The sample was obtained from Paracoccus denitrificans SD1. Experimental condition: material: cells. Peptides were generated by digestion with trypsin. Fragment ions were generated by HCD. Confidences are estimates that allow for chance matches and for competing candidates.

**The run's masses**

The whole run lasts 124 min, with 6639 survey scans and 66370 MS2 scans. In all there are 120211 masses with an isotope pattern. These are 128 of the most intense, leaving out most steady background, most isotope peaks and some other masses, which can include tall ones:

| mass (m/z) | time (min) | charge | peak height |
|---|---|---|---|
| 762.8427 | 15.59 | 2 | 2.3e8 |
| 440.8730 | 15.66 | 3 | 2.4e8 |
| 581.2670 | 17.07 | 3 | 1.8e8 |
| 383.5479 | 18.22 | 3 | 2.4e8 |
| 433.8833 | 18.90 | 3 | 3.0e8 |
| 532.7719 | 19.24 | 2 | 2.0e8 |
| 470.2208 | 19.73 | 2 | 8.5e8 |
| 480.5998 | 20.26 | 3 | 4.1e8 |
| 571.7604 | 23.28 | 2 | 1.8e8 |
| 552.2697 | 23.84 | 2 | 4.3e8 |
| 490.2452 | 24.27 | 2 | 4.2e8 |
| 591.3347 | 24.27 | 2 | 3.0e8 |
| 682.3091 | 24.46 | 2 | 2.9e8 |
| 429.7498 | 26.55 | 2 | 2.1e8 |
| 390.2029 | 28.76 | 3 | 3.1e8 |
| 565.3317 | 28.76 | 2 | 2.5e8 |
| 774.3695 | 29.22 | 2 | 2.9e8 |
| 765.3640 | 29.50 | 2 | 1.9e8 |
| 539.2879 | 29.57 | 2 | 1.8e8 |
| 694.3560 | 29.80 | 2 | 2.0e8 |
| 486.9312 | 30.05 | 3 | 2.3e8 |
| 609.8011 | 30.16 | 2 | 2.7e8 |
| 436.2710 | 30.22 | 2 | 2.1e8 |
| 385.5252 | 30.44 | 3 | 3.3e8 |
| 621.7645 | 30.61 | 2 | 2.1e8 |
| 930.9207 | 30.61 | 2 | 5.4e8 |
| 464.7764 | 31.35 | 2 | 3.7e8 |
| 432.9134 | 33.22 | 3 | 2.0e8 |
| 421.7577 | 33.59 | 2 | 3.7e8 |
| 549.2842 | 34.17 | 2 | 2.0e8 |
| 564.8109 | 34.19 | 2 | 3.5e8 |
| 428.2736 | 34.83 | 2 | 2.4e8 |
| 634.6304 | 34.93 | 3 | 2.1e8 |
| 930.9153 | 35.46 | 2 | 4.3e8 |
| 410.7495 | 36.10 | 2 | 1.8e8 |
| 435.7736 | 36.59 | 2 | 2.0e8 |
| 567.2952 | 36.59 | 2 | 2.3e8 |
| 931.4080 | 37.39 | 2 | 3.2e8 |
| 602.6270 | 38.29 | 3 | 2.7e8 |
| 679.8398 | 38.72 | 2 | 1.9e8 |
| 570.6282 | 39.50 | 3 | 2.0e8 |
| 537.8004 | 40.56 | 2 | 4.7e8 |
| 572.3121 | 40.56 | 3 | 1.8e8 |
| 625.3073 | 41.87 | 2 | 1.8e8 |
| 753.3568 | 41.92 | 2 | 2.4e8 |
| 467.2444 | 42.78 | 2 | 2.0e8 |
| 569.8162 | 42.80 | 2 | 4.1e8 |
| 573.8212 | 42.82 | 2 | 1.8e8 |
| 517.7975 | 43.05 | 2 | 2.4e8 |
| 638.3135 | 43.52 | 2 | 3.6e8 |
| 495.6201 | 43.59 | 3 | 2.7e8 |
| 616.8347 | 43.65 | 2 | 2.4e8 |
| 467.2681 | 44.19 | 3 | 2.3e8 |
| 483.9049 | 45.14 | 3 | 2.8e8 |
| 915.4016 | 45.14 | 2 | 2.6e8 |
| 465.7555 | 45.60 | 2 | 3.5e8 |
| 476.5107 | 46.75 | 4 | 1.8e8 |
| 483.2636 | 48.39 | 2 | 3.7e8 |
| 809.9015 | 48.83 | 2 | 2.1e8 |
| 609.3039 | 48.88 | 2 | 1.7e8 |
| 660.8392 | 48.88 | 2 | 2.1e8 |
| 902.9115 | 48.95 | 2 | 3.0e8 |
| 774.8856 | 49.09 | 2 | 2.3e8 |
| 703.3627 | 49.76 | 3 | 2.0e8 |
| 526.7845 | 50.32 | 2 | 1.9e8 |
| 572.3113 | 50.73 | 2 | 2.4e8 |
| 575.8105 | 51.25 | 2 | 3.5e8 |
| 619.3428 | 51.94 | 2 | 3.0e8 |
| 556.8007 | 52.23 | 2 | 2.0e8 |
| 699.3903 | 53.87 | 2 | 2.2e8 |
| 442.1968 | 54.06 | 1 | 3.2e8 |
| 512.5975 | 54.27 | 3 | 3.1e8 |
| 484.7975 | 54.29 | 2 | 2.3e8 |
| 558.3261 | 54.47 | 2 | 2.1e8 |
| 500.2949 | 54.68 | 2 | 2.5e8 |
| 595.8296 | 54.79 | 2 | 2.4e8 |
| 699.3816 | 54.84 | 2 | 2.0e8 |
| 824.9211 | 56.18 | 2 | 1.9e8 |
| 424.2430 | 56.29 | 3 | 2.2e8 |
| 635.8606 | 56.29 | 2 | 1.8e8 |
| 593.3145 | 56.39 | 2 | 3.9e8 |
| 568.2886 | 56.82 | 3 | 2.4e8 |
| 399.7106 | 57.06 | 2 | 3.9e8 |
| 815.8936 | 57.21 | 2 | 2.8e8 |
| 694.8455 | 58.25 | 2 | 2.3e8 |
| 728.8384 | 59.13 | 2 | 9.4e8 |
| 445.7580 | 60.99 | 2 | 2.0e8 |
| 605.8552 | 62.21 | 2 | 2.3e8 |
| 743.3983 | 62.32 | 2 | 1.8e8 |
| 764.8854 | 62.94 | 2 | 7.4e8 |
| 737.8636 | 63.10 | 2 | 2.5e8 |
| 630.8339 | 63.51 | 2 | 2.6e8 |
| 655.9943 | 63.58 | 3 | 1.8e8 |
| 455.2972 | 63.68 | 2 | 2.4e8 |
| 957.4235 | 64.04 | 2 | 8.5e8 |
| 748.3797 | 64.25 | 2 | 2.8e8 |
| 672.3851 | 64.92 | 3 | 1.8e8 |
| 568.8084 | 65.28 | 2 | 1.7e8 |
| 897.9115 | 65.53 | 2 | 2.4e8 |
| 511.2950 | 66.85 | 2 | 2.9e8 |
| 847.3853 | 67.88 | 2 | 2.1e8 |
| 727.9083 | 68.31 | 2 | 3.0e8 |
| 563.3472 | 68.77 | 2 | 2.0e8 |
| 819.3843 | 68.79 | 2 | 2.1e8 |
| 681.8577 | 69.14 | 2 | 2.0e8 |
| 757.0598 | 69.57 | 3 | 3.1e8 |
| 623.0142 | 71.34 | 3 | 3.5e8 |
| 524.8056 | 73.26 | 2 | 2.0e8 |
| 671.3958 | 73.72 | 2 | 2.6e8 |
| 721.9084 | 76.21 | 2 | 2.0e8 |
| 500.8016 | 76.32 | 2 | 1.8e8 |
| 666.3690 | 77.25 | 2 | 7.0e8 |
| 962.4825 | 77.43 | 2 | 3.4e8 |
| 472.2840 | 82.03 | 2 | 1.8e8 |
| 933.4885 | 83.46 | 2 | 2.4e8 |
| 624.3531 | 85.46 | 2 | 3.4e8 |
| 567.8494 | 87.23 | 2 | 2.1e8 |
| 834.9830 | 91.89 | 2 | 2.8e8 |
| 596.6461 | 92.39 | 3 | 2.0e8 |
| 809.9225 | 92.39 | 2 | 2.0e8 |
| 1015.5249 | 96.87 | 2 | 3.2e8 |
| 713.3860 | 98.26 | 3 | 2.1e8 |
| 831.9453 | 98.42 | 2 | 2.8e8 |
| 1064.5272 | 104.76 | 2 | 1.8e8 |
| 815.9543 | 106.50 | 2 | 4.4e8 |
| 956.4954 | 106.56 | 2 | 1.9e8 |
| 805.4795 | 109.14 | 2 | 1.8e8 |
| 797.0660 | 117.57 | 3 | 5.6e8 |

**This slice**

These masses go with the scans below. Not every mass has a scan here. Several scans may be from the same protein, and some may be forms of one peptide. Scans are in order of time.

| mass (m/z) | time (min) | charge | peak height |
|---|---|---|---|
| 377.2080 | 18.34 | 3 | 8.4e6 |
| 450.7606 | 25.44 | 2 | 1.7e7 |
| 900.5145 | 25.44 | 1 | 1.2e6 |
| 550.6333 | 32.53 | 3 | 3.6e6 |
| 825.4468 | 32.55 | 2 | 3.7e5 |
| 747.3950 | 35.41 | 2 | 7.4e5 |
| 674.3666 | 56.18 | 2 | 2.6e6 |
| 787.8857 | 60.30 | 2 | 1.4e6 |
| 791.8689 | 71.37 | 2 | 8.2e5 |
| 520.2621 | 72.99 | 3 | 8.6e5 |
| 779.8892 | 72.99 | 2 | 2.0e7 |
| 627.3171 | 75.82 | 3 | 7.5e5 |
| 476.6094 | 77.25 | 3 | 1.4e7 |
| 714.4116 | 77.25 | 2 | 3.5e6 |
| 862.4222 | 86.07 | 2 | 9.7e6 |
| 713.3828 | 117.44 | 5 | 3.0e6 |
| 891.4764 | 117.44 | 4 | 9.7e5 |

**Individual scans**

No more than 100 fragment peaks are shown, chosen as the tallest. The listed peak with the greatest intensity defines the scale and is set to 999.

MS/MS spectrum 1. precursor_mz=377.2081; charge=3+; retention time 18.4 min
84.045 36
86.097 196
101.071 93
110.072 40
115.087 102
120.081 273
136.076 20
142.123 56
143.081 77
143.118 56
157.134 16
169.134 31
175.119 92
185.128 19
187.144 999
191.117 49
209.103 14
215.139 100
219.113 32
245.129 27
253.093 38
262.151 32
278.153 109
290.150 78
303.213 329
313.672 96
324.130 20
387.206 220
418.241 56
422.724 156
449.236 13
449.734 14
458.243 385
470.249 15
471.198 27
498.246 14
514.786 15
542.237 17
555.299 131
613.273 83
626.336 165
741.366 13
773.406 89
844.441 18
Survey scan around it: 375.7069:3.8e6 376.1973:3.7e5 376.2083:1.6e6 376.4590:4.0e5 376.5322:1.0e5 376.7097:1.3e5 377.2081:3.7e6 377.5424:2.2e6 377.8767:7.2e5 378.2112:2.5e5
Fragment annotation: y(1) +R (175.119), y(2) +K (303.213), y(3) +D (418.241), y(4) +H (555.299), y(4) 2+ (278.153), y(5) +A (626.336), y(5) 2+ (313.672), y(6) +F (773.406), y(6) 2+ (387.206), y(7) +A (844.441), y(7) 2+ (422.724), y(8) 2+ +A (458.243), y(9) 2+ +I (514.786), b(2) +TI (215.139), y(8)-H2O 2+ (449.236), y(8)-NH3 2+ (449.734), a(2) (187.144), int. AA-CO (115.087), int. AA (143.081), int. IA-CO (157.134), int. IA (185.128), int. AF-CO (191.117), int. AH (209.103), int. AF (219.113), int. HD (253.093), int. AAF (290.150), int. AHD (324.130), int. FAHD (471.198), Imm-L/I (86.097), Imm-H (110.072), Imm-F (120.081)
Proposed sequence: TIAAFAHDKR
Probability correct: 99%
Could also be: none

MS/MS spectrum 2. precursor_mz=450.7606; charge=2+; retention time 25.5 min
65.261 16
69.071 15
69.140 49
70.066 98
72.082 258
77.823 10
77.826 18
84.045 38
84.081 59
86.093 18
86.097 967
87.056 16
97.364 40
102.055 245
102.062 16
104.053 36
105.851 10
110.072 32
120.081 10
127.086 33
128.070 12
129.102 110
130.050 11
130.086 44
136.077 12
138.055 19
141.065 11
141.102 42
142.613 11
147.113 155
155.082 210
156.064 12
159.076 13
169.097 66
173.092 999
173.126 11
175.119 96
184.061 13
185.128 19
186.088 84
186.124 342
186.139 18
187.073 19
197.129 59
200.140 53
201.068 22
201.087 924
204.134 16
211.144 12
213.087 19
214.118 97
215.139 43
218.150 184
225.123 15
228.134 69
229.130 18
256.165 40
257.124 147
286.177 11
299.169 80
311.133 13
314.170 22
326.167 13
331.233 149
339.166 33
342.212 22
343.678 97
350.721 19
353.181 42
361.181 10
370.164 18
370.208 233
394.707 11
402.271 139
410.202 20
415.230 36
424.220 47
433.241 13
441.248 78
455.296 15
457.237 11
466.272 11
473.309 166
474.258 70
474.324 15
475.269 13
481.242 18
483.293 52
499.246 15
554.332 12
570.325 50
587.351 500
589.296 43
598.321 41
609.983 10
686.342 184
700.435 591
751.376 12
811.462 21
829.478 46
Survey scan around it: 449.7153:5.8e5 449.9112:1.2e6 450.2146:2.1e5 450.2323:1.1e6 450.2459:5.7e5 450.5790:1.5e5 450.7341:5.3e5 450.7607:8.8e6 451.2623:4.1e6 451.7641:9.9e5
Fragment annotation: y(1) +K (147.113), y(2) +A (218.150), y(3) +L (331.233), y(4) +A (402.271), y(5) +A (473.309), y(6) +N (587.351), y(7) +I (700.435), y(7) 2+ (350.721), y(8) +E (829.478), b(2) +AE (201.087), b(3) +I (314.170), b(5) +NA (499.246), y(1)-H2O (129.102), y(1)-NH3 (130.086), y(2)-H2O (200.140), y(6)-NH3 (570.325), y(7)-NH3 2+ (342.212), y(8)-H2O (811.462), b(4)-H2O (410.202), b(5)-H2O (481.242), a(2) (173.092), a(3) (286.177), int. AL (185.128), int. NA (186.088), int. IN (228.134), int. AAL (256.165), int. NAA (257.124), int. INA (299.169), int. INAA (370.208), Imm-E-H2O (84.045), Imm-K-NH3 (84.081), Imm-L/I (86.097), Imm-N (87.056), Imm-E (102.055)
Proposed sequence: AEINAALAK
Probability correct: 99%
Could also be: none

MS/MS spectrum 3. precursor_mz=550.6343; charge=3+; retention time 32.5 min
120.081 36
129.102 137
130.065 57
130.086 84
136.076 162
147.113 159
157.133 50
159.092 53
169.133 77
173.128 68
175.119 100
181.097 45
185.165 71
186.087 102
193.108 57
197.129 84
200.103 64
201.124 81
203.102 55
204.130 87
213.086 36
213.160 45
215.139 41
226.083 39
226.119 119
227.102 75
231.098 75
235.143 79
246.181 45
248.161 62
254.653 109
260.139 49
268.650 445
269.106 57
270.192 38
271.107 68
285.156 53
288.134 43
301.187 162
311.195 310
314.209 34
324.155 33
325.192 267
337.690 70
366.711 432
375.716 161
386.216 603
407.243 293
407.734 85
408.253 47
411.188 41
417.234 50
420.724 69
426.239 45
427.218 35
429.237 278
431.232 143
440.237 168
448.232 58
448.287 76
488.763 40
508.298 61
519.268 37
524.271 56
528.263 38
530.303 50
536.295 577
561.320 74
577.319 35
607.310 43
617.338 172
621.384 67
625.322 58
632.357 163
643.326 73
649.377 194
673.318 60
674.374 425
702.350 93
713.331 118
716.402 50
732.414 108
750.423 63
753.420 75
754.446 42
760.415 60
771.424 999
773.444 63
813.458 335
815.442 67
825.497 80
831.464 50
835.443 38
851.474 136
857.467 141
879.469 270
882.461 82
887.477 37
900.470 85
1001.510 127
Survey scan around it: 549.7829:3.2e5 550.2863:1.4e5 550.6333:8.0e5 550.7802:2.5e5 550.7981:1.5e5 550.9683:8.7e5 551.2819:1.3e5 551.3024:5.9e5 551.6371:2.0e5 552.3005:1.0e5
Fragment annotation: y(1) +K (147.113), y(2) +T (248.161), y(5) +ESL (577.319), y(6) +P (674.374), y(6) 2+ (337.690), y(7) +P (771.424), y(7) 2+ (386.216), y(8) +E (900.470), y(9) +T (1001.510), b(2) +RL (270.192), b(3) 2+ +H (204.130), b(4) +E (536.295), b(4) 2+ (268.650), b(5) +I (649.377), b(5) 2+ (325.192), b(6) +T (750.423), b(6) 2+ (375.716), b(7) +E (879.469), b(7) 2+ (440.237), b(8) 2+ +P (488.763), y(1)-H2O (129.102), y(1)-NH3 (130.086), y(7)-H2O (753.420), y(8)-H2O (882.461), b(4)-NH3 (519.268), b(4)-NH3 2+ (260.139), b(5)-NH3 (632.357), b(6)-H2O (732.414), b(6)-H2O 2+ (366.711), b(7)-H2O 2+ (431.232), a(4) (508.298), a(5) (621.384), a(7) (851.474), int. SL-CO (173.128), int. IT-H2O (197.129), int. SL (201.124), int. TE-CO (203.102), int. TE-H2O (213.086), int. IT (215.139), int. EP (227.102), int. TE (231.098), int. EPP (324.155), int. PPES (411.188), int. PESL (427.218), int. PPESL (524.271), int. PESLT (528.263), int. PPESLT (625.322)
Proposed sequence: RLHEITEPPESLTK
Probability correct: 99%
Could also be: none

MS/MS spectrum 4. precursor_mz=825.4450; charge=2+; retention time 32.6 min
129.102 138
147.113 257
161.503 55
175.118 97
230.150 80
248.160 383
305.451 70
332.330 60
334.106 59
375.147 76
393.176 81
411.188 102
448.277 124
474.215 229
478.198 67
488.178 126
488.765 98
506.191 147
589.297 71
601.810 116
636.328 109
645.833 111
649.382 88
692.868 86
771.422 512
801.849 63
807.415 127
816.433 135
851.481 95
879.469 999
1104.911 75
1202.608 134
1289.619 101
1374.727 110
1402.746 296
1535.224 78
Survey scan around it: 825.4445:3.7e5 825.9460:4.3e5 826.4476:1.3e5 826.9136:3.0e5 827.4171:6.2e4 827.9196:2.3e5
The same neutral mass as scan 3, at another charge and at about the same time. Shared peaks include scan 3's b(5), b(7), b(8) 2+, y(1), y(2) and y(7).
Fragment annotation: y(1) +K (147.113), y(2) +T (248.160), y(4) +SL (448.277), y(7) +PPE (771.422), b(5) (649.382), b(7) +TE (879.469), b(8) 2+ +P (488.765), b(10) +PE (1202.608), b(10) 2+ (601.810), b(12) +SL (1402.746), y(1)-H2O (129.102), y(2)-H2O (230.150), b(11)-H2O 2+ (636.328), b(12)-H2O 2+ (692.868), precursor-H2O 2+ (816.433), int. PPES (411.188)
Proposed sequence: RLHEITEPPESLTK
Probability correct: 90%
Could also be: none

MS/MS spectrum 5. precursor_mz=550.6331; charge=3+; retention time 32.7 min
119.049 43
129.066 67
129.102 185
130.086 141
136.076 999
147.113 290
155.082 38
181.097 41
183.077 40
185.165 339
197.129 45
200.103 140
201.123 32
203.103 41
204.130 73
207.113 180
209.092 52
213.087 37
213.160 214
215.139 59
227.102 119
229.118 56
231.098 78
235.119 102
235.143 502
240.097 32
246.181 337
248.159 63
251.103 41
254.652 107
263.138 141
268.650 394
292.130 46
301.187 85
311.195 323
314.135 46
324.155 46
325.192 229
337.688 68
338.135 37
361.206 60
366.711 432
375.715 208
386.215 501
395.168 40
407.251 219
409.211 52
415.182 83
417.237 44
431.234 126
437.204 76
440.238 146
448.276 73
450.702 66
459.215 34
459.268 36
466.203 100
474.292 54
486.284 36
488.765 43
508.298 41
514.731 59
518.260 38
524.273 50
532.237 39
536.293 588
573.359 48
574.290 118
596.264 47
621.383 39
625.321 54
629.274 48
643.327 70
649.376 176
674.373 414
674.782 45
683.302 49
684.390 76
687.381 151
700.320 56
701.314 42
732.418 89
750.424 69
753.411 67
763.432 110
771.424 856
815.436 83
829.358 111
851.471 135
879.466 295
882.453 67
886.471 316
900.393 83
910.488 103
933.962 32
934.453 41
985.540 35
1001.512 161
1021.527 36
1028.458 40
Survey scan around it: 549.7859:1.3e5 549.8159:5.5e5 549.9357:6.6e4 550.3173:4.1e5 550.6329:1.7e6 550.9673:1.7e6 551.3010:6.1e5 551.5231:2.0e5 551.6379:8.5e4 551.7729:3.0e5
Same neutral mass as scan 4, in a different charge state and at about the same time. Recurring here: that scan's b(5), b(7), b(8) 2+, y(1), y(2), y(4) and y(7).
Fragment annotation: y(1) +K (147.113), y(2) +T (248.159), y(4) +SL (448.276), y(6) +PE (674.373), y(6) 2+ (337.688), y(7) +P (771.424), y(7) 2+ (386.215), y(9) +TE (1001.512), b(3) +RLH (407.251), b(3) 2+ (204.130), b(4) +E (536.293), b(4) 2+ (268.650), b(5) +I (649.376), b(5) 2+ (325.192), b(6) +T (750.424), b(6) 2+ (375.715), b(7) +E (879.466), b(7) 2+ (440.238), b(8) 2+ +P (488.765), y(1)-H2O (129.102), y(1)-NH3 (130.086), y(7)-H2O (753.411), y(8)-H2O (882.453), b(6)-H2O (732.418), b(6)-H2O 2+ (366.711), b(7)-H2O 2+ (431.234), a(4) (508.298), a(5) (621.383), a(7) (851.471), int. IT-H2O (197.129), int. SL (201.123), int. TE-CO (203.103), int. EP-H2O (209.092), int. TE-H2O (213.087), int. IT (215.139), int. EP (227.102), int. TE (231.098), int. PES (314.135), int. EPP (324.155), int. PPESL (524.273), int. PPESLT (625.321)
Proposed sequence: RLHEITEPPESLTK
Probability correct: 99%
Could also be: none

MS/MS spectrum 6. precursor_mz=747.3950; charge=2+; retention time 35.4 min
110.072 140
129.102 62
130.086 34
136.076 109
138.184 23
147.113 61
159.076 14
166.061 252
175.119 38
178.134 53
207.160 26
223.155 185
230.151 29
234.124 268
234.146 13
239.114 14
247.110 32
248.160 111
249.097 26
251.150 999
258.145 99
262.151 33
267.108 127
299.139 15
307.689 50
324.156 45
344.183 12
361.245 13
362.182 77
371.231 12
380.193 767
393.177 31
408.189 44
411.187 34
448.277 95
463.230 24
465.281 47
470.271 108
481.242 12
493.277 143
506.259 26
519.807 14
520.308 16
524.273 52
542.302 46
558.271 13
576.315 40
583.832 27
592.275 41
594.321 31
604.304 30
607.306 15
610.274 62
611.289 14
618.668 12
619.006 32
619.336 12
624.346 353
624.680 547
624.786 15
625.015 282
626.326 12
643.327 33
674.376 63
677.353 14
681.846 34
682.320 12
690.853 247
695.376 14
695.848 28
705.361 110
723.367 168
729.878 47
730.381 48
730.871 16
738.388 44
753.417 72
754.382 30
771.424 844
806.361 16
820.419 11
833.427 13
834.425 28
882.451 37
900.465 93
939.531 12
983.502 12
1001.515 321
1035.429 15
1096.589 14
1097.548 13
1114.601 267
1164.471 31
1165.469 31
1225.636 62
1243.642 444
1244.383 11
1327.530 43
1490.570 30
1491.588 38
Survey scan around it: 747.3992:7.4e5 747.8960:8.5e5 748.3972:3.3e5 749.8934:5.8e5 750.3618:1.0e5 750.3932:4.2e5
Compared with scan 4, the neutral mass is about 156.10 Da lighter. Recurring here: that scan's y(1), y(2), y(4) and y(7). Moved by the same mass: that scan's b(5) to 493.277 (b(4) here), b(7) to 723.367 (b(6) here).
Fragment annotation: y(1) +K (147.113), y(2) +T (248.160), y(3) +L (361.245), y(4) +S (448.277), y(6) +PE (674.376), y(7) +P (771.424), y(8) +E (900.465), y(9) +T (1001.515), y(10) +I (1114.601), y(11) +E (1243.642), y(12) 2+ +H (690.853), b(2) +LH (251.150), b(3) +E (380.193), b(4) +I (493.277), b(5) +T (594.321), b(6) +E (723.367), b(7) +P (820.419), y(1)-H2O (129.102), y(1)-NH3 (130.086), y(2)-H2O (230.151), y(7)-H2O (753.417), y(8)-H2O (882.451), y(9)-H2O (983.502), y(10)-H2O (1096.589), y(11)-H2O (1225.636), y(12)-H2O 2+ (681.846), b(5)-H2O (576.315), b(6)-H2O (705.361), b(10)-H2O 2+ (558.271), a(2) (223.155), a(4) (465.281), a(6) (695.376), precursor-H2O 2+ (738.388), int. HE-CO (239.114), int. HE-H2O (249.097), int. HE (267.108), int. EPP (324.156), int. EIT (344.183), int. PPES (411.187), int. HEIT (481.242), int. PPESL (524.273), Imm-H (110.072)
Proposed sequence: LHEITEPPESLTK
Probability correct: 99%
Could also be: none

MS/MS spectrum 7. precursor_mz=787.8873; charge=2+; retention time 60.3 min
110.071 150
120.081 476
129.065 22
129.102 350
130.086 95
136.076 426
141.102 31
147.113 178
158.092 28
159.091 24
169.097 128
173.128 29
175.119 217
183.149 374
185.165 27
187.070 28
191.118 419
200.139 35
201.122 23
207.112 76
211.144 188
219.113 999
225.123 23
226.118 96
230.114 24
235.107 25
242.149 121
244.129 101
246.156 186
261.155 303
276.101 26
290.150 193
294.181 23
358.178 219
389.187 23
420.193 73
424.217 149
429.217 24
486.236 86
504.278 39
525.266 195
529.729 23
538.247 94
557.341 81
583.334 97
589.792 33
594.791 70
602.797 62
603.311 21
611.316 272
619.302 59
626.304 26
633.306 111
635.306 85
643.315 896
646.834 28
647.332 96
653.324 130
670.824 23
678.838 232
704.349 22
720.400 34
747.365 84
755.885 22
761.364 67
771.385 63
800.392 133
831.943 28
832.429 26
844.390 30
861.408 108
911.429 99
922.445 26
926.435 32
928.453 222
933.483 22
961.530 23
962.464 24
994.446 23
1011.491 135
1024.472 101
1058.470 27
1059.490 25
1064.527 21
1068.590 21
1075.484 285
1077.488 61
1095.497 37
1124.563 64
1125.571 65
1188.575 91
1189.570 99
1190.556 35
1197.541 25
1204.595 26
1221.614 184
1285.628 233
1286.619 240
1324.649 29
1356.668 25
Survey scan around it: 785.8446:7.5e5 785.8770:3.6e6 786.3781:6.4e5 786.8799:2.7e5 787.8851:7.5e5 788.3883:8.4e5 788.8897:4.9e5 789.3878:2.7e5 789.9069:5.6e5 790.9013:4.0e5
Fragment annotation: y(1) +K (147.113), y(2) +N (261.155), y(3) +Y (424.217), y(4) +T (525.266), y(5) +Q (653.324), y(6) +F (800.392), y(7) +Q (928.453), y(8) +M[Oxidation] (1075.484), y(8) 2+ (538.247), y(9) +L (1188.575), y(9) 2+ (594.791), y(10) +P (1285.628), y(10) 2+ (643.315), y(11) +A (1356.668), y(11) 2+ (678.838), b(2) +FA (219.113), b(3) +A (290.150), b(8) (922.445), y(1)-H2O (129.102), y(1)-NH3 (130.086), y(2)-NH3 (244.129), y(7)-NH3 (911.429), y(8)-CH4SO (1011.491), y(8)-NH3 (1058.470), y(8)-NH3 2+ (529.729), y(10)-CH4SO 2+ (611.316), y(11)-CH4SO 2+ (646.834), a(2) (191.118), precursor-CH4SO 2+ (755.885), int. AP-CO (141.102), int. AP (169.097), int. PL-CO (183.149), int. PL (211.144), int. QT (230.114), int. M[Oxidation]Q (276.101), int. PLM[Oxidation] (358.178), int. LM[Oxidation]Q (389.187), int. APLM[Oxidation] (429.217), int. PLM[Oxidation]Q (486.236), int. PLM[Oxidation]QF (633.306), int. PLM[Oxidation]QFQ (761.364), Imm-F (120.081), Imm-Y (136.076), y(9) 13C (1189.570)
Proposed sequence: FAAPLM[Oxidation]QFQTYNK
Probability correct: 99%
Could also be: none

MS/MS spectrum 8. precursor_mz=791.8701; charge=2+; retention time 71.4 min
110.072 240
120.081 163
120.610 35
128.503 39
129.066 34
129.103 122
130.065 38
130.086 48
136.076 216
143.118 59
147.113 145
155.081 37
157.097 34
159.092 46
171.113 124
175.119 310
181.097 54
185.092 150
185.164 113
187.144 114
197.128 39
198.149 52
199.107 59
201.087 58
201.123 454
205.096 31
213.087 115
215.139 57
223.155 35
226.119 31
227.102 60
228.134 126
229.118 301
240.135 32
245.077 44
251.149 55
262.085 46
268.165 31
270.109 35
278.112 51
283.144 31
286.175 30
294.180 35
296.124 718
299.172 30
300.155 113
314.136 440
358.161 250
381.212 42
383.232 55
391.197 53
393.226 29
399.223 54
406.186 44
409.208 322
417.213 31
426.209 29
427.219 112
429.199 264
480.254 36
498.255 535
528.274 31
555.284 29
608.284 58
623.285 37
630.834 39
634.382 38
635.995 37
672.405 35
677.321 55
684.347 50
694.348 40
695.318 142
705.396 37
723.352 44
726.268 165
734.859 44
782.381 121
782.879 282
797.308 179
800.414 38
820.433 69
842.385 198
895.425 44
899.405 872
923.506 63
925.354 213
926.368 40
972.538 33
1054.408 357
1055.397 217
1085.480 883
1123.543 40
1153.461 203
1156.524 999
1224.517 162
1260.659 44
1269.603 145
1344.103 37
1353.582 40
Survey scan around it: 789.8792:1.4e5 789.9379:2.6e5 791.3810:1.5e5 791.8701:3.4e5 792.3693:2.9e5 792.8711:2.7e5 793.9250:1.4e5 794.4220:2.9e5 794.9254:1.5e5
Fragment annotation: y(1) +R (175.119), y(4) +GAC (406.186), y(6) +TT (608.284), y(7) +S (695.318), y(8) +F (842.385), y(9) +G (899.405), y(10) +W (1085.480), y(11) +A (1156.524), y(12) +I (1269.603), b(2) +DP (213.087), b(3) +T (314.136), b(4) +I (427.219), b(5) +A (498.255), y(13)-NH3 2+ (677.321), b(3)-H2O (296.124), b(4)-H2O (409.208), b(7)-H2O (723.352), a(2) (185.092), a(4) (399.223), int. GA (129.066), int. PT-CO (171.113), int. PT-H2O (181.097), int. TI-CO (187.144), int. TI-H2O (197.128), int. PT (199.107), int. GF (205.096), int. TI (215.139), int. TIA-H2O (268.165), int. TIA (286.175), int. PTIA (383.232), Imm-F (120.081), Imm-W (159.092)
Proposed sequence: DPTIAWGFSTTGACR
Probability correct: 90%
Could also be: none

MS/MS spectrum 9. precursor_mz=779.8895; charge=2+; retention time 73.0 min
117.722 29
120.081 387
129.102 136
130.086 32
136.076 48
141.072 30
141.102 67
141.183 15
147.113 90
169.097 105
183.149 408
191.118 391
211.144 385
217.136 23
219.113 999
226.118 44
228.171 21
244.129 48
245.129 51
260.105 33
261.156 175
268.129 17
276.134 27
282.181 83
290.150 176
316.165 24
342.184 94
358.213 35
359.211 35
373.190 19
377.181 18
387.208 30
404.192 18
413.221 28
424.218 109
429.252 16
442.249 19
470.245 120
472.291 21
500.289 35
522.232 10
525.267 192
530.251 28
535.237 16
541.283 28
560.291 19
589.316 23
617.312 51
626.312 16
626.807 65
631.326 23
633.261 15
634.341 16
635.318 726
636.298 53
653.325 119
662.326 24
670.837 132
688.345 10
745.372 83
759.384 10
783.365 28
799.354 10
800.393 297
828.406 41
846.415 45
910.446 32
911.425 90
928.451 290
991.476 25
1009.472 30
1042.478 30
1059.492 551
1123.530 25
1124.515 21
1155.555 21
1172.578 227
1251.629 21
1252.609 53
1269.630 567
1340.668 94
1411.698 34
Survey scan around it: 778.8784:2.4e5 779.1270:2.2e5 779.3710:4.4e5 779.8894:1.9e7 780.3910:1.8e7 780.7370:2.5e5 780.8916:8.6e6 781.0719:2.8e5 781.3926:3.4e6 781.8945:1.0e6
Compared with scan 7, the neutral mass is about 16.00 Da lighter. The peaks in common include scan 7's b(3), y(1), y(2), y(3), y(4), y(5), y(6) and y(7). Moved by the same mass, divided by the ion's charge: scan 7's y(8) to 1059.492, y(8) 2+ to 530.251, y(9) to 1172.578, y(10) to 1269.630, y(10) 2+ to 635.318.
Fragment annotation: y(1) +K (147.113), y(2) +N (261.156), y(3) +Y (424.218), y(4) +T (525.267), y(5) +Q (653.325), y(6) +F (800.393), y(7) +Q (928.451), y(8) +M (1059.492), y(8) 2+ (530.251), y(9) +L (1172.578), y(10) +P (1269.630), y(10) 2+ (635.318), y(11) +A (1340.668), y(11) 2+ (670.837), y(12) +A (1411.698), b(2) +FA (219.113), b(3) +A (290.150), b(5) +PL (500.289), b(6) +M (631.326), b(7) +Q (759.384), y(1)-H2O (129.102), y(1)-NH3 (130.086), y(2)-NH3 (244.129), y(5)-NH3 (636.298), y(6)-NH3 (783.365), y(7)-H2O (910.446), y(7)-NH3 (911.425), y(9)-NH3 (1155.555), y(10)-H2O (1251.629), y(10)-NH3 (1252.609), y(10)-H2O 2+ (626.312), y(10)-NH3 2+ (626.807), y(11)-NH3 2+ (662.326), a(2) (191.118), a(5) (472.291), int. AP-CO (141.102), int. AP (169.097), int. PL-CO (183.149), int. PL (211.144), int. MQ (260.105), int. QF (276.134), int. APL (282.181), int. PLM (342.184), int. LMQ (373.190), int. FQT (377.181), int. QFQ (404.192), int. APLM (413.221), int. PLMQ (470.245), int. MQFQ (535.237), int. PLMQF (617.312), int. PLMQFQ (745.372), Imm-F (120.081), Imm-Y (136.076)
Proposed sequence: FAAPLMQFQTYNK
Probability correct: 99%
Could also be: none

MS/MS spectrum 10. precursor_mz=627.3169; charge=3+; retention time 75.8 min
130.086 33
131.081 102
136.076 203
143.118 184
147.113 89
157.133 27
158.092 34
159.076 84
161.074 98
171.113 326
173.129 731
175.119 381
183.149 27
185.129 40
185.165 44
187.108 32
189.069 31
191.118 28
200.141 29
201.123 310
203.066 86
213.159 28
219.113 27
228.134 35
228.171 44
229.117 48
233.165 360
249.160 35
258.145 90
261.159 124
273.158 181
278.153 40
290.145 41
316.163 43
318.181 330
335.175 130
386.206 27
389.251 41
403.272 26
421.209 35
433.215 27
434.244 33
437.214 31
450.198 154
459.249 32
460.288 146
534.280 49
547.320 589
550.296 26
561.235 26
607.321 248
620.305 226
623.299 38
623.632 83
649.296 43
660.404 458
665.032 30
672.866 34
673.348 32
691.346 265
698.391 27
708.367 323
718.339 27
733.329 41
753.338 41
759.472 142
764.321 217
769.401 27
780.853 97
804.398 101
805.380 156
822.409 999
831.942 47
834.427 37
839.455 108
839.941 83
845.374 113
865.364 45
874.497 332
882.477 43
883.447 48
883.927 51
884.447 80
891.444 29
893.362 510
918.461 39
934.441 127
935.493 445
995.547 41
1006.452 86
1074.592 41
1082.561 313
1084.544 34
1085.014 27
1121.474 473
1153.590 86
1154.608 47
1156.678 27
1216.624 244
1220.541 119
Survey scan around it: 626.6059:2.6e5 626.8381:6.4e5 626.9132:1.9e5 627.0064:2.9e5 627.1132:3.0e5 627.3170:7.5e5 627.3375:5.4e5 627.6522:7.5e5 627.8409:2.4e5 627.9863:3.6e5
Fragment annotation: y(1) +R (175.119), y(3) +TL (389.251), y(4) +A (460.288), y(5) +S (547.320), y(6) +I (660.404), y(7) +V (759.472), y(8) +D (874.497), b(3) +REF (433.215), b(5) +TD (649.296), b(6) +D (764.321), b(7) +E (893.362), b(8) +I (1006.452), b(9) +D (1121.474), b(10) +V (1220.541), y(1)-NH3 (158.092), y(11)-H2O 2+ (607.321), a(7) (865.364)
Proposed sequence: REFTDDEIDVISATLR
Probability correct: 99%
Could also be: none
Further peaks fit a co-eluting peptide: VAFINTGFLDR/2 at m/z 626.84, with b(2) (171.113), y(2) (290.145), b(3) (318.181), y(4) (550.296), y(6) (708.367), y(7) (822.409), y(8) (935.493), y(9) (1082.561)

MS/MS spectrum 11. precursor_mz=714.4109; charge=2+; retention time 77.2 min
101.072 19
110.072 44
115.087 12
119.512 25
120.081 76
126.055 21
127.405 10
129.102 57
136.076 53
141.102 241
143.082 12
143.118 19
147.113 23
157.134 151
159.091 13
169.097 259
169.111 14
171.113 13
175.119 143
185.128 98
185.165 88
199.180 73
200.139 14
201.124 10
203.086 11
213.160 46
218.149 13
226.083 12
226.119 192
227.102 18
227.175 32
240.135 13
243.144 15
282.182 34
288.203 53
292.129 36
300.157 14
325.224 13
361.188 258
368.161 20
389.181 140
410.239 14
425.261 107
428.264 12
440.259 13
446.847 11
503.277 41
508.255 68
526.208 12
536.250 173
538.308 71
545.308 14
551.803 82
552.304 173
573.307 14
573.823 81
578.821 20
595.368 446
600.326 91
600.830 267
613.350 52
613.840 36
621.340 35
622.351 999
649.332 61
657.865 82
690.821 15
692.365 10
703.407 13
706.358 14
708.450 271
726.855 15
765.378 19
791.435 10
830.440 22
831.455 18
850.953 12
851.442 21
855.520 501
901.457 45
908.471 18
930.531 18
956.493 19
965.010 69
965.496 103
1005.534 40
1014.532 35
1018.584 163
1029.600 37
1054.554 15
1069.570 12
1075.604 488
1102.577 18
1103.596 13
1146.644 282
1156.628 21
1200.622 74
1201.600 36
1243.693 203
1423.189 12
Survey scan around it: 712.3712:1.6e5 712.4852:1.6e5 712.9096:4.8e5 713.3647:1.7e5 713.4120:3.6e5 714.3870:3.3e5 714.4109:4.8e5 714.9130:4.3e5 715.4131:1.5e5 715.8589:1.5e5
Fragment annotation: y(1) +R (175.119), y(2) +I (288.203), y(3) +H (425.261), y(5) +GL (595.368), y(6) +I (708.450), y(7) +F (855.520), y(7) 2+ (428.264), y(8) +Y (1018.584), y(9) +G (1075.604), y(9) 2+ (538.308), y(10) +A (1146.644), y(10) 2+ (573.823), y(11) +P (1243.693), y(11) 2+ (622.351), y(12) 2+ +A (657.865), b(2) +LA (185.128), b(3) +P (282.182), b(5) +AG (410.239), b(6) +Y (573.307), y(11)-NH3 2+ (613.840), a(2) (157.134), a(6) (545.308), int. AP-CO (141.102), int. IG-CO (143.118), int. AP (169.097), int. IG (171.113), int. PAG (226.119), int. APA (240.135), int. AGY (292.129), int. GYF (368.161), int. PAGY (389.181), int. PAGYF (536.250), int. PAGYFI (649.332), Imm-H (110.072), Imm-F (120.081), Imm-Y (136.076)
Proposed sequence: LAPAGYFIGLHIR
Probability correct: 99%
Could also be: none

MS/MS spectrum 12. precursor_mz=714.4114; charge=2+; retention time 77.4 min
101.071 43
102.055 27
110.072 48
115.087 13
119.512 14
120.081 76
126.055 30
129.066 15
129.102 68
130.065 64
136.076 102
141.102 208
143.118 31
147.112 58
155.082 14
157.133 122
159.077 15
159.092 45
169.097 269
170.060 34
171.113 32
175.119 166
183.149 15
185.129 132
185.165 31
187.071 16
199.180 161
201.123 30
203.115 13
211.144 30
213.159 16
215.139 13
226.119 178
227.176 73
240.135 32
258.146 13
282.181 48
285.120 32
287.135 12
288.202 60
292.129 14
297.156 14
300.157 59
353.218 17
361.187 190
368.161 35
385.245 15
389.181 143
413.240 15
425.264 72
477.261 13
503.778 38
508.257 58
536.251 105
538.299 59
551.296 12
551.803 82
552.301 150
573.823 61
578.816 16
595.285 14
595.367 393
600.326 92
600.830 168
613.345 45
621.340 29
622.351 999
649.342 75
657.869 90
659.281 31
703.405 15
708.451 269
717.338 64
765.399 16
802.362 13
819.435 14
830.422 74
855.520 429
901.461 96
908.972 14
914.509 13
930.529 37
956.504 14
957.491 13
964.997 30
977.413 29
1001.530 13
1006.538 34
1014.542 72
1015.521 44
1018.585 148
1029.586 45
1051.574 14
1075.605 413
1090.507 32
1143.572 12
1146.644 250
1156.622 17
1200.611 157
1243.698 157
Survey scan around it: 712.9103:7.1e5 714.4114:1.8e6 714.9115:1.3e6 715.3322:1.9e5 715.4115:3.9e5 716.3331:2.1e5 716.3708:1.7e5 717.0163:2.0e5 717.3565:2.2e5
Same precursor as scan 11 and at about the same time. The peaks in common include that scan's y(7), y(8), y(9), y(10), y(10) 2+, y(11), y(11) 2+ and y(12) 2+.
Fragment annotation: y(1) +R (175.119), y(2) +I (288.202), y(3) +H (425.264), y(5) +GL (595.367), y(6) +I (708.451), y(7) +F (855.520), y(8) +Y (1018.585), y(9) +G (1075.605), y(10) +A (1146.644), y(10) 2+ (573.823), y(11) +P (1243.698), y(11) 2+ (622.351), y(12) 2+ +A (657.869), b(2) +LA (185.129), b(3) +P (282.181), b(4) +A (353.218), a(2) (157.133), int. AG-CO (101.071), int. AG (129.066), int. AP-CO (141.102), int. IG-CO (143.118), int. AP (169.097), int. IG (171.113), int. PAG (226.119), int. APA (240.135), int. AGY (292.129), int. APAG (297.156), int. GYF (368.161), int. PAGY (389.181), int. PAGYF (536.251), Imm-H (110.072), Imm-F (120.081), Imm-Y (136.076)
Proposed sequence: LAPAGYFIGLHIR
Probability correct: 99%
Could also be: none

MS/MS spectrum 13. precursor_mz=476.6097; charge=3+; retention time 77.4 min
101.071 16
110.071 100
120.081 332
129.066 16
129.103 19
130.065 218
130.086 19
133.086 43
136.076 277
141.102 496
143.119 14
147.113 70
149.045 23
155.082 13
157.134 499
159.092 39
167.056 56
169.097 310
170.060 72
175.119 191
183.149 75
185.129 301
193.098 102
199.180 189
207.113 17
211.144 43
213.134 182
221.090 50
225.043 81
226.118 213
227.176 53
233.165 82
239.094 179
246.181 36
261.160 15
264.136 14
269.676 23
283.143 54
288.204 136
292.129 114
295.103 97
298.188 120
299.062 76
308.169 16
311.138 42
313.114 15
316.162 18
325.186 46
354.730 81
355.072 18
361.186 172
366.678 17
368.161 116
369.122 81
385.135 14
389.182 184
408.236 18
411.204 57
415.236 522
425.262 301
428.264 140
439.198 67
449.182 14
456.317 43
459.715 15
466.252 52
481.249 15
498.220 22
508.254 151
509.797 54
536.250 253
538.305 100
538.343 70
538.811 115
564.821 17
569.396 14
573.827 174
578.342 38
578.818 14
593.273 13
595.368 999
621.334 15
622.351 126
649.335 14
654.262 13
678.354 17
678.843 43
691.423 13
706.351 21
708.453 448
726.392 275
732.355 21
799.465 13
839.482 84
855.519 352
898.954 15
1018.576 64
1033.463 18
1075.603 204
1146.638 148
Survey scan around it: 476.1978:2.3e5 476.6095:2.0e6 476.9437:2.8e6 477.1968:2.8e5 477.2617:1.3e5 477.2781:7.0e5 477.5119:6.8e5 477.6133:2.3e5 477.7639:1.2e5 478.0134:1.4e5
The same neutral mass as scan 11, at another charge and at about the same time. The peaks in common include that scan's y(7), y(7) 2+, y(8), y(9), y(9) 2+, y(10), y(10) 2+ and y(11) 2+.
Fragment annotation: y(1) +R (175.119), y(2) +I (288.204), y(3) +H (425.262), y(3) 2+ (213.134), y(4) +L (538.343), y(4) 2+ (269.676), y(5) +G (595.368), y(5) 2+ (298.188), y(6) +I (708.453), y(6) 2+ (354.730), y(7) +F (855.519), y(7) 2+ (428.264), y(8) +Y (1018.576), y(8) 2+ (509.797), y(9) +G (1075.603), y(9) 2+ (538.305), y(10) +A (1146.638), y(10) 2+ (573.827), y(11) 2+ +P (622.351), y(11) 3+ (415.236), b(2) +LA (185.129), y(3)-NH3 (408.236), y(5)-NH3 (578.342), y(6)-NH3 (691.423), a(2) (157.134), int. AG-CO (101.071), int. AG (129.066), int. AP-CO (141.102), int. AP (169.097), int. GY-CO (193.098), int. GY (221.090), int. PAG (226.118), int. FI-CO (233.165), int. FI (261.160), int. YF-CO (283.143), int. AGY (292.129), int. YF (311.138), int. GYF (368.161), int. PAGY (389.182), int. AGYF (439.198), int. PAGYF (536.250), int. PAGYFI (649.335), Imm-H (110.071), Imm-F (120.081), Imm-Y (136.076), y(9) 2+ 13C (538.811)
Proposed sequence: LAPAGYFIGLHIR
Probability correct: 99%
Could also be: none

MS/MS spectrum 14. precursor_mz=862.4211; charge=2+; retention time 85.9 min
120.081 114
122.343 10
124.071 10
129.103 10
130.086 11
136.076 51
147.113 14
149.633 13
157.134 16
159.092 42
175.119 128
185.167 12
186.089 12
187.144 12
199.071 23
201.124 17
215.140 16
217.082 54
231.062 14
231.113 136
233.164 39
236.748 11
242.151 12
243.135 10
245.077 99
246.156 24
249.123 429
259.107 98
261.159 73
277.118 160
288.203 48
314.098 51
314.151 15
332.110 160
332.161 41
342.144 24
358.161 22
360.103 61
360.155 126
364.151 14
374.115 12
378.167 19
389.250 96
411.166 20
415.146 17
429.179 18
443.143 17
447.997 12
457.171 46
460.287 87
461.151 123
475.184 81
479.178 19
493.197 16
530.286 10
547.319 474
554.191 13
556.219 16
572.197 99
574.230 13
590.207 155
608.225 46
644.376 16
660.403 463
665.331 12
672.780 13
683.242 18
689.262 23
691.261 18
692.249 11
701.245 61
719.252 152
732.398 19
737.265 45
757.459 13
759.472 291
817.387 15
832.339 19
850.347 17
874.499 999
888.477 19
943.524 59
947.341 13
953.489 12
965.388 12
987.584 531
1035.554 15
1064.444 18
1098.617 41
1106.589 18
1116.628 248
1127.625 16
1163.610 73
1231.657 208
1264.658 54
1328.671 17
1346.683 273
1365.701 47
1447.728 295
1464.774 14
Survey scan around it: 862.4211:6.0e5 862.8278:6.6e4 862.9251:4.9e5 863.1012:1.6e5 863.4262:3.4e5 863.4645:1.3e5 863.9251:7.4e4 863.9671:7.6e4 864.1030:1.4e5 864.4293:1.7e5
Against scan 10, the neutral mass is about 156.10 Da lighter. Shared peaks include scan 10's y(1), y(3), y(4), y(5), y(6), y(7) and y(8). Moved by the same mass: that scan's b(3) to 277.118 (b(2) here), b(5) to 493.197 (b(4) here), b(6) to 608.225 (b(5) here), b(7) to 737.265 (b(6) here), b(8) to 850.347 (b(7) here).
Fragment annotation: y(1) +R (175.119), y(2) +L (288.203), y(3) +T (389.250), y(4) +A (460.287), y(5) +S (547.319), y(6) +I (660.403), y(7) +V (759.472), y(8) +D (874.499), y(9) +I (987.584), y(10) +E (1116.628), y(11) +D (1231.657), y(12) +D (1346.683), y(13) +T (1447.728), b(2) +EF (277.118), b(3) +T (378.167), b(4) +D (493.197), b(5) +D (608.225), b(6) +E (737.265), b(7) +I (850.347), b(9) +DV (1064.444), y(10)-H2O (1098.617), y(12)-H2O (1328.671), y(12)-NH3 2+ (665.331), b(2)-H2O (259.107), b(3)-H2O (360.155), b(4)-H2O (475.184), b(5)-H2O (590.207), b(6)-H2O (719.252), b(7)-H2O (832.339), a(2) (249.123), int. TL-CO (187.144), int. TD-H2O (199.071), int. IS (201.124), int. TL (215.140), int. TD (217.082), int. DD (231.062), int. EI (243.135), int. DE (245.077), int. TDD-H2O (314.098), int. TDD (332.110), int. DEI (358.161), int. DDE (360.103), int. FTD (364.151), int. TDDE (461.151), int. FTDD (479.178), Imm-F (120.081)
Proposed sequence: EFTDDEIDVISATLR
Probability correct: 99%
Could also be: none

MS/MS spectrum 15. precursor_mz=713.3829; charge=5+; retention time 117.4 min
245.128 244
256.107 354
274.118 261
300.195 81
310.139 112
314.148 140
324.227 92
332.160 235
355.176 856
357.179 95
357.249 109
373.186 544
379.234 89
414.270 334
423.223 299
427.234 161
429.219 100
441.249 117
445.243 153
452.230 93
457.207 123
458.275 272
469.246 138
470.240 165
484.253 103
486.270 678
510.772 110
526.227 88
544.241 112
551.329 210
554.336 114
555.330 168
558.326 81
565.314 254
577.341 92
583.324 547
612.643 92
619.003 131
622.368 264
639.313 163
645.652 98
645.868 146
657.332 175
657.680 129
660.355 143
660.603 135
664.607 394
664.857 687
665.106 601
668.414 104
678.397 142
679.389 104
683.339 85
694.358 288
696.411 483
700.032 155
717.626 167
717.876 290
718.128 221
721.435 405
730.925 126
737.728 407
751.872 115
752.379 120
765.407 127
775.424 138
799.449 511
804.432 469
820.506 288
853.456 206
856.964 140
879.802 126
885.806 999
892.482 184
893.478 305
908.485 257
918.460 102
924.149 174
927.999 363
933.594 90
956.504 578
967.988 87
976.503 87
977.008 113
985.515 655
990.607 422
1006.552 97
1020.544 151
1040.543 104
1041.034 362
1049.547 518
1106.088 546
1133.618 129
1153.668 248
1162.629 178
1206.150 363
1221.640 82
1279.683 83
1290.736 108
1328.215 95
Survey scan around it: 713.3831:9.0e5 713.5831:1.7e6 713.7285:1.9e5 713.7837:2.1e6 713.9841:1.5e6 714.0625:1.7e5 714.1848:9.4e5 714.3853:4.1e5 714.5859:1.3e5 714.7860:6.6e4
Fragment annotation: y(3) +PIK (357.249), y(4) +G (414.270), y(5) +H (551.329), y(6) +A (622.368), y(7) +V (721.435), y(8) +V (820.506), y(9) +L (933.594), y(10) +G (990.607), y(11) +Y (1153.668), y(11) 2+ (577.341), y(12) +H (1290.736), y(12) 2+ (645.868), y(14) 2+ +GL (730.925), y(15) 2+ +H (799.449), y(16) 2+ +D (856.964), y(17) 2+ +A (892.482), y(18) 2+ +A (927.999), y(18) 3+ (619.003), y(19) 2+ +D (985.515), y(20) 2+ +Q (1049.547), y(20) 3+ (700.032), y(21) 2+ +L (1106.088), y(21) 3+ (737.728), y(22) 2+ +I (1162.629), y(22) 3+ (775.424), y(23) 2+ +S (1206.150), y(23) 3+ (804.432), y(24) 2+ +F (1279.683), y(24) 3+ (853.456), y(25) 2+ +P (1328.215), y(25) 3+ (885.806), y(26) 3+ +D (924.149), y(27) 3+ +P (956.504), b(2) +WS (274.118), b(3) +V (373.186), b(4) +L (486.270), b(5) +P (583.324), b(6) +I (696.411), b(8) +PD (908.485), y(19)-H2O 2+ (976.503), y(19)-NH3 2+ (977.008), y(20)-H2O 2+ (1040.543), y(20)-NH3 2+ (1041.034), b(2)-H2O (256.107), b(3)-H2O (355.176), b(5)-H2O (565.314), b(6)-H2O (678.397), b(11)-H2O (1221.640), a(4) (458.275), a(5) (555.330), a(6) (668.414), int. PF (245.128), int. PDP (310.139), int. PFS-H2O (314.148), int. LPI (324.227), int. PFS (332.160), int. LQD (357.179), int. PIPD (423.223), int. PFSI (445.243), int. PDPF (457.207), int. PDPFS (544.241), int. PFSIL (558.326)
Proposed sequence: WSVLPIPDPFSILQDAADHGLHYGLVVAHGPIK
Probability correct: 99%
Could also be: none

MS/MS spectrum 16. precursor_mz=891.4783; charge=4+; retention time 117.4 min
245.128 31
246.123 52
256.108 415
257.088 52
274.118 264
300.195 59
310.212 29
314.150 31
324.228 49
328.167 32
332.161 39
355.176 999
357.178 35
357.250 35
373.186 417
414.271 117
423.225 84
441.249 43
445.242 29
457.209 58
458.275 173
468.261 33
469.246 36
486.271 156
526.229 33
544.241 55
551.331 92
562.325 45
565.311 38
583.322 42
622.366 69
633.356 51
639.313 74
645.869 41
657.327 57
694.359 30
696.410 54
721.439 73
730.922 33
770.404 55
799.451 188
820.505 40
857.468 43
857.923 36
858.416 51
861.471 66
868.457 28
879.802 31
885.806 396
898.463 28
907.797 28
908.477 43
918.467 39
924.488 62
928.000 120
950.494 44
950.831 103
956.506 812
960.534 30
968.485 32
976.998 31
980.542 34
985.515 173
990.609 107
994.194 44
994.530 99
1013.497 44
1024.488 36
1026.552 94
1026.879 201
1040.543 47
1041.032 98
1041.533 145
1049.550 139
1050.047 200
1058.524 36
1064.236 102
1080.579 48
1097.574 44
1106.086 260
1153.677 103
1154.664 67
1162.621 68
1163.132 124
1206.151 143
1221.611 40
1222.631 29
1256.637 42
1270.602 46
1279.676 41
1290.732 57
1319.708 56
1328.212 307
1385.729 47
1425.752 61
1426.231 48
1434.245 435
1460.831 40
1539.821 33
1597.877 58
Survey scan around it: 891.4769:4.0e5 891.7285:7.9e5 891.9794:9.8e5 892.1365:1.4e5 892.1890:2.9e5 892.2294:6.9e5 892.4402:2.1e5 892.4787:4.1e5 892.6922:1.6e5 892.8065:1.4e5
The same neutral mass as scan 15, in a different charge state and at about the same time. Recurring here: that scan's y(20) 2+, y(21) 2+, y(22) 2+, y(23) 2+, y(24) 2+, y(25) 2+, y(25) 3+ and y(27) 3+.
Fragment annotation: y(3) +PIK (357.250), y(4) +G (414.271), y(5) +H (551.331), y(6) +A (622.366), y(7) +V (721.439), y(8) +V (820.505), y(10) +GL (990.609), y(11) +Y (1153.677), y(12) +H (1290.732), y(12) 2+ (645.869), y(14) +GL (1460.831), y(14) 2+ (730.922), y(15) +H (1597.877), y(15) 2+ (799.451), y(18) 2+ +AAD (928.000), y(19) 2+ +D (985.515), y(20) 2+ +Q (1049.550), y(21) 2+ +L (1106.086), y(22) 2+ +I (1162.621), y(23) 2+ +S (1206.151), y(24) 2+ +F (1279.676), y(25) 2+ +P (1328.212), y(25) 3+ (885.806), y(26) 2+ +D (1385.729), y(27) 2+ +P (1434.245), y(27) 3+ (956.506), y(28) 3+ +I (994.194), y(29) 3+ +P (1026.552), y(30) 3+ +L (1064.236), b(2) +WS (274.118), b(3) +V (373.186), b(4) +L (486.271), b(5) +P (583.322), b(6) +I (696.410), b(8) +PD (908.477), y(19)-NH3 2+ (976.998), y(20)-H2O 2+ (1040.543), y(20)-NH3 2+ (1041.032), y(21)-NH3 2+ (1097.574), y(25)-NH3 2+ (1319.708), b(2)-H2O (256.108), b(3)-H2O (355.176), b(4)-H2O (468.261), b(5)-H2O (565.311), a(2) (246.123), a(4) (458.275), int. PF (245.128), int. VLP (310.212), int. PFS-H2O (314.150), int. LPI (324.228), int. PFS (332.161), int. LQD (357.178), int. PIPD (423.225), int. PFSI (445.242), int. PDPF (457.209), int. PDPFS (544.241), int. PDPFSI (657.327), y(28) 3+ 13C (994.530), y(29) 3+ 13C (1026.879), y(20)-NH3 2+ 13C (1041.533), y(20) 2+ 13C (1050.047), y(22) 2+ 13C (1163.132)
Proposed sequence: WSVLPIPDPFSILQDAADHGLHYGLVVAHGPIK
Probability correct: 99%
Could also be: none

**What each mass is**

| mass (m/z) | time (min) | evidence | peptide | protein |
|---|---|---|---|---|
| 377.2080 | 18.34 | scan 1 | TIAAFAHDKR | Transcriptional regulator, LuxR family (A1B054) |
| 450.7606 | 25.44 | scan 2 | AEINAALAK | Transcriptional regulator, LuxR family (A1B054) |
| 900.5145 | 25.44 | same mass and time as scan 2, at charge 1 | AEINAALAK | Transcriptional regulator, LuxR family (A1B054) |
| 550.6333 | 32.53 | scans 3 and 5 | RLHEITEPPESLTK | Transcriptional regulator, LuxR family (A1B054) |
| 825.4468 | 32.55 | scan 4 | RLHEITEPPESLTK | Transcriptional regulator, LuxR family (A1B054) |
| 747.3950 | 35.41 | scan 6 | LHEITEPPESLTK | Transcriptional regulator, LuxR family (A1B054) |
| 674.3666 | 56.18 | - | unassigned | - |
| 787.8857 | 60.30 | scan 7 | FAAPLM[Oxidation]QFQTYNK | Transcriptional regulator, LuxR family (A1B054) |
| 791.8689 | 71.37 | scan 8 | DPTIAWGFSTTGACR | Transcriptional regulator, LuxR family (A1B054) |
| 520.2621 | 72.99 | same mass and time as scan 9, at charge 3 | FAAPLMQFQTYNK | Transcriptional regulator, LuxR family (A1B054) |
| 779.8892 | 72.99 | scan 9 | FAAPLMQFQTYNK | Transcriptional regulator, LuxR family (A1B054) |
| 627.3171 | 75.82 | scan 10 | REFTDDEIDVISATLR | Transcriptional regulator, LuxR family (A1B054) |
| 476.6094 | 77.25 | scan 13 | LAPAGYFIGLHIR | Transcriptional regulator, LuxR family (A1B054) |
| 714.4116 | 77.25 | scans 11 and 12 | LAPAGYFIGLHIR | Transcriptional regulator, LuxR family (A1B054) |
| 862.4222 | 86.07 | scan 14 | EFTDDEIDVISATLR | Transcriptional regulator, LuxR family (A1B054) |
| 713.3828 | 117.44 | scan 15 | WSVLPIPDPFSILQDAADHGLHYGLVVAHGPIK | Transcriptional regulator, LuxR family (A1B054) |
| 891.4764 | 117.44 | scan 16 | WSVLPIPDPFSILQDAADHGLHYGLVVAHGPIK | Transcriptional regulator, LuxR family (A1B054) |

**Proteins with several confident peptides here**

- Scans 1, 2, 3, 4, 5, 6, 7, 8, 9, 10, 11, 12, 13, 14, 15 and 16: 10 peptides of Transcriptional regulator, LuxR family (Pden_0786, A1B054). These scans cover residues 5-13, 17-42, 57-104 and 107-145 of its 203 residues.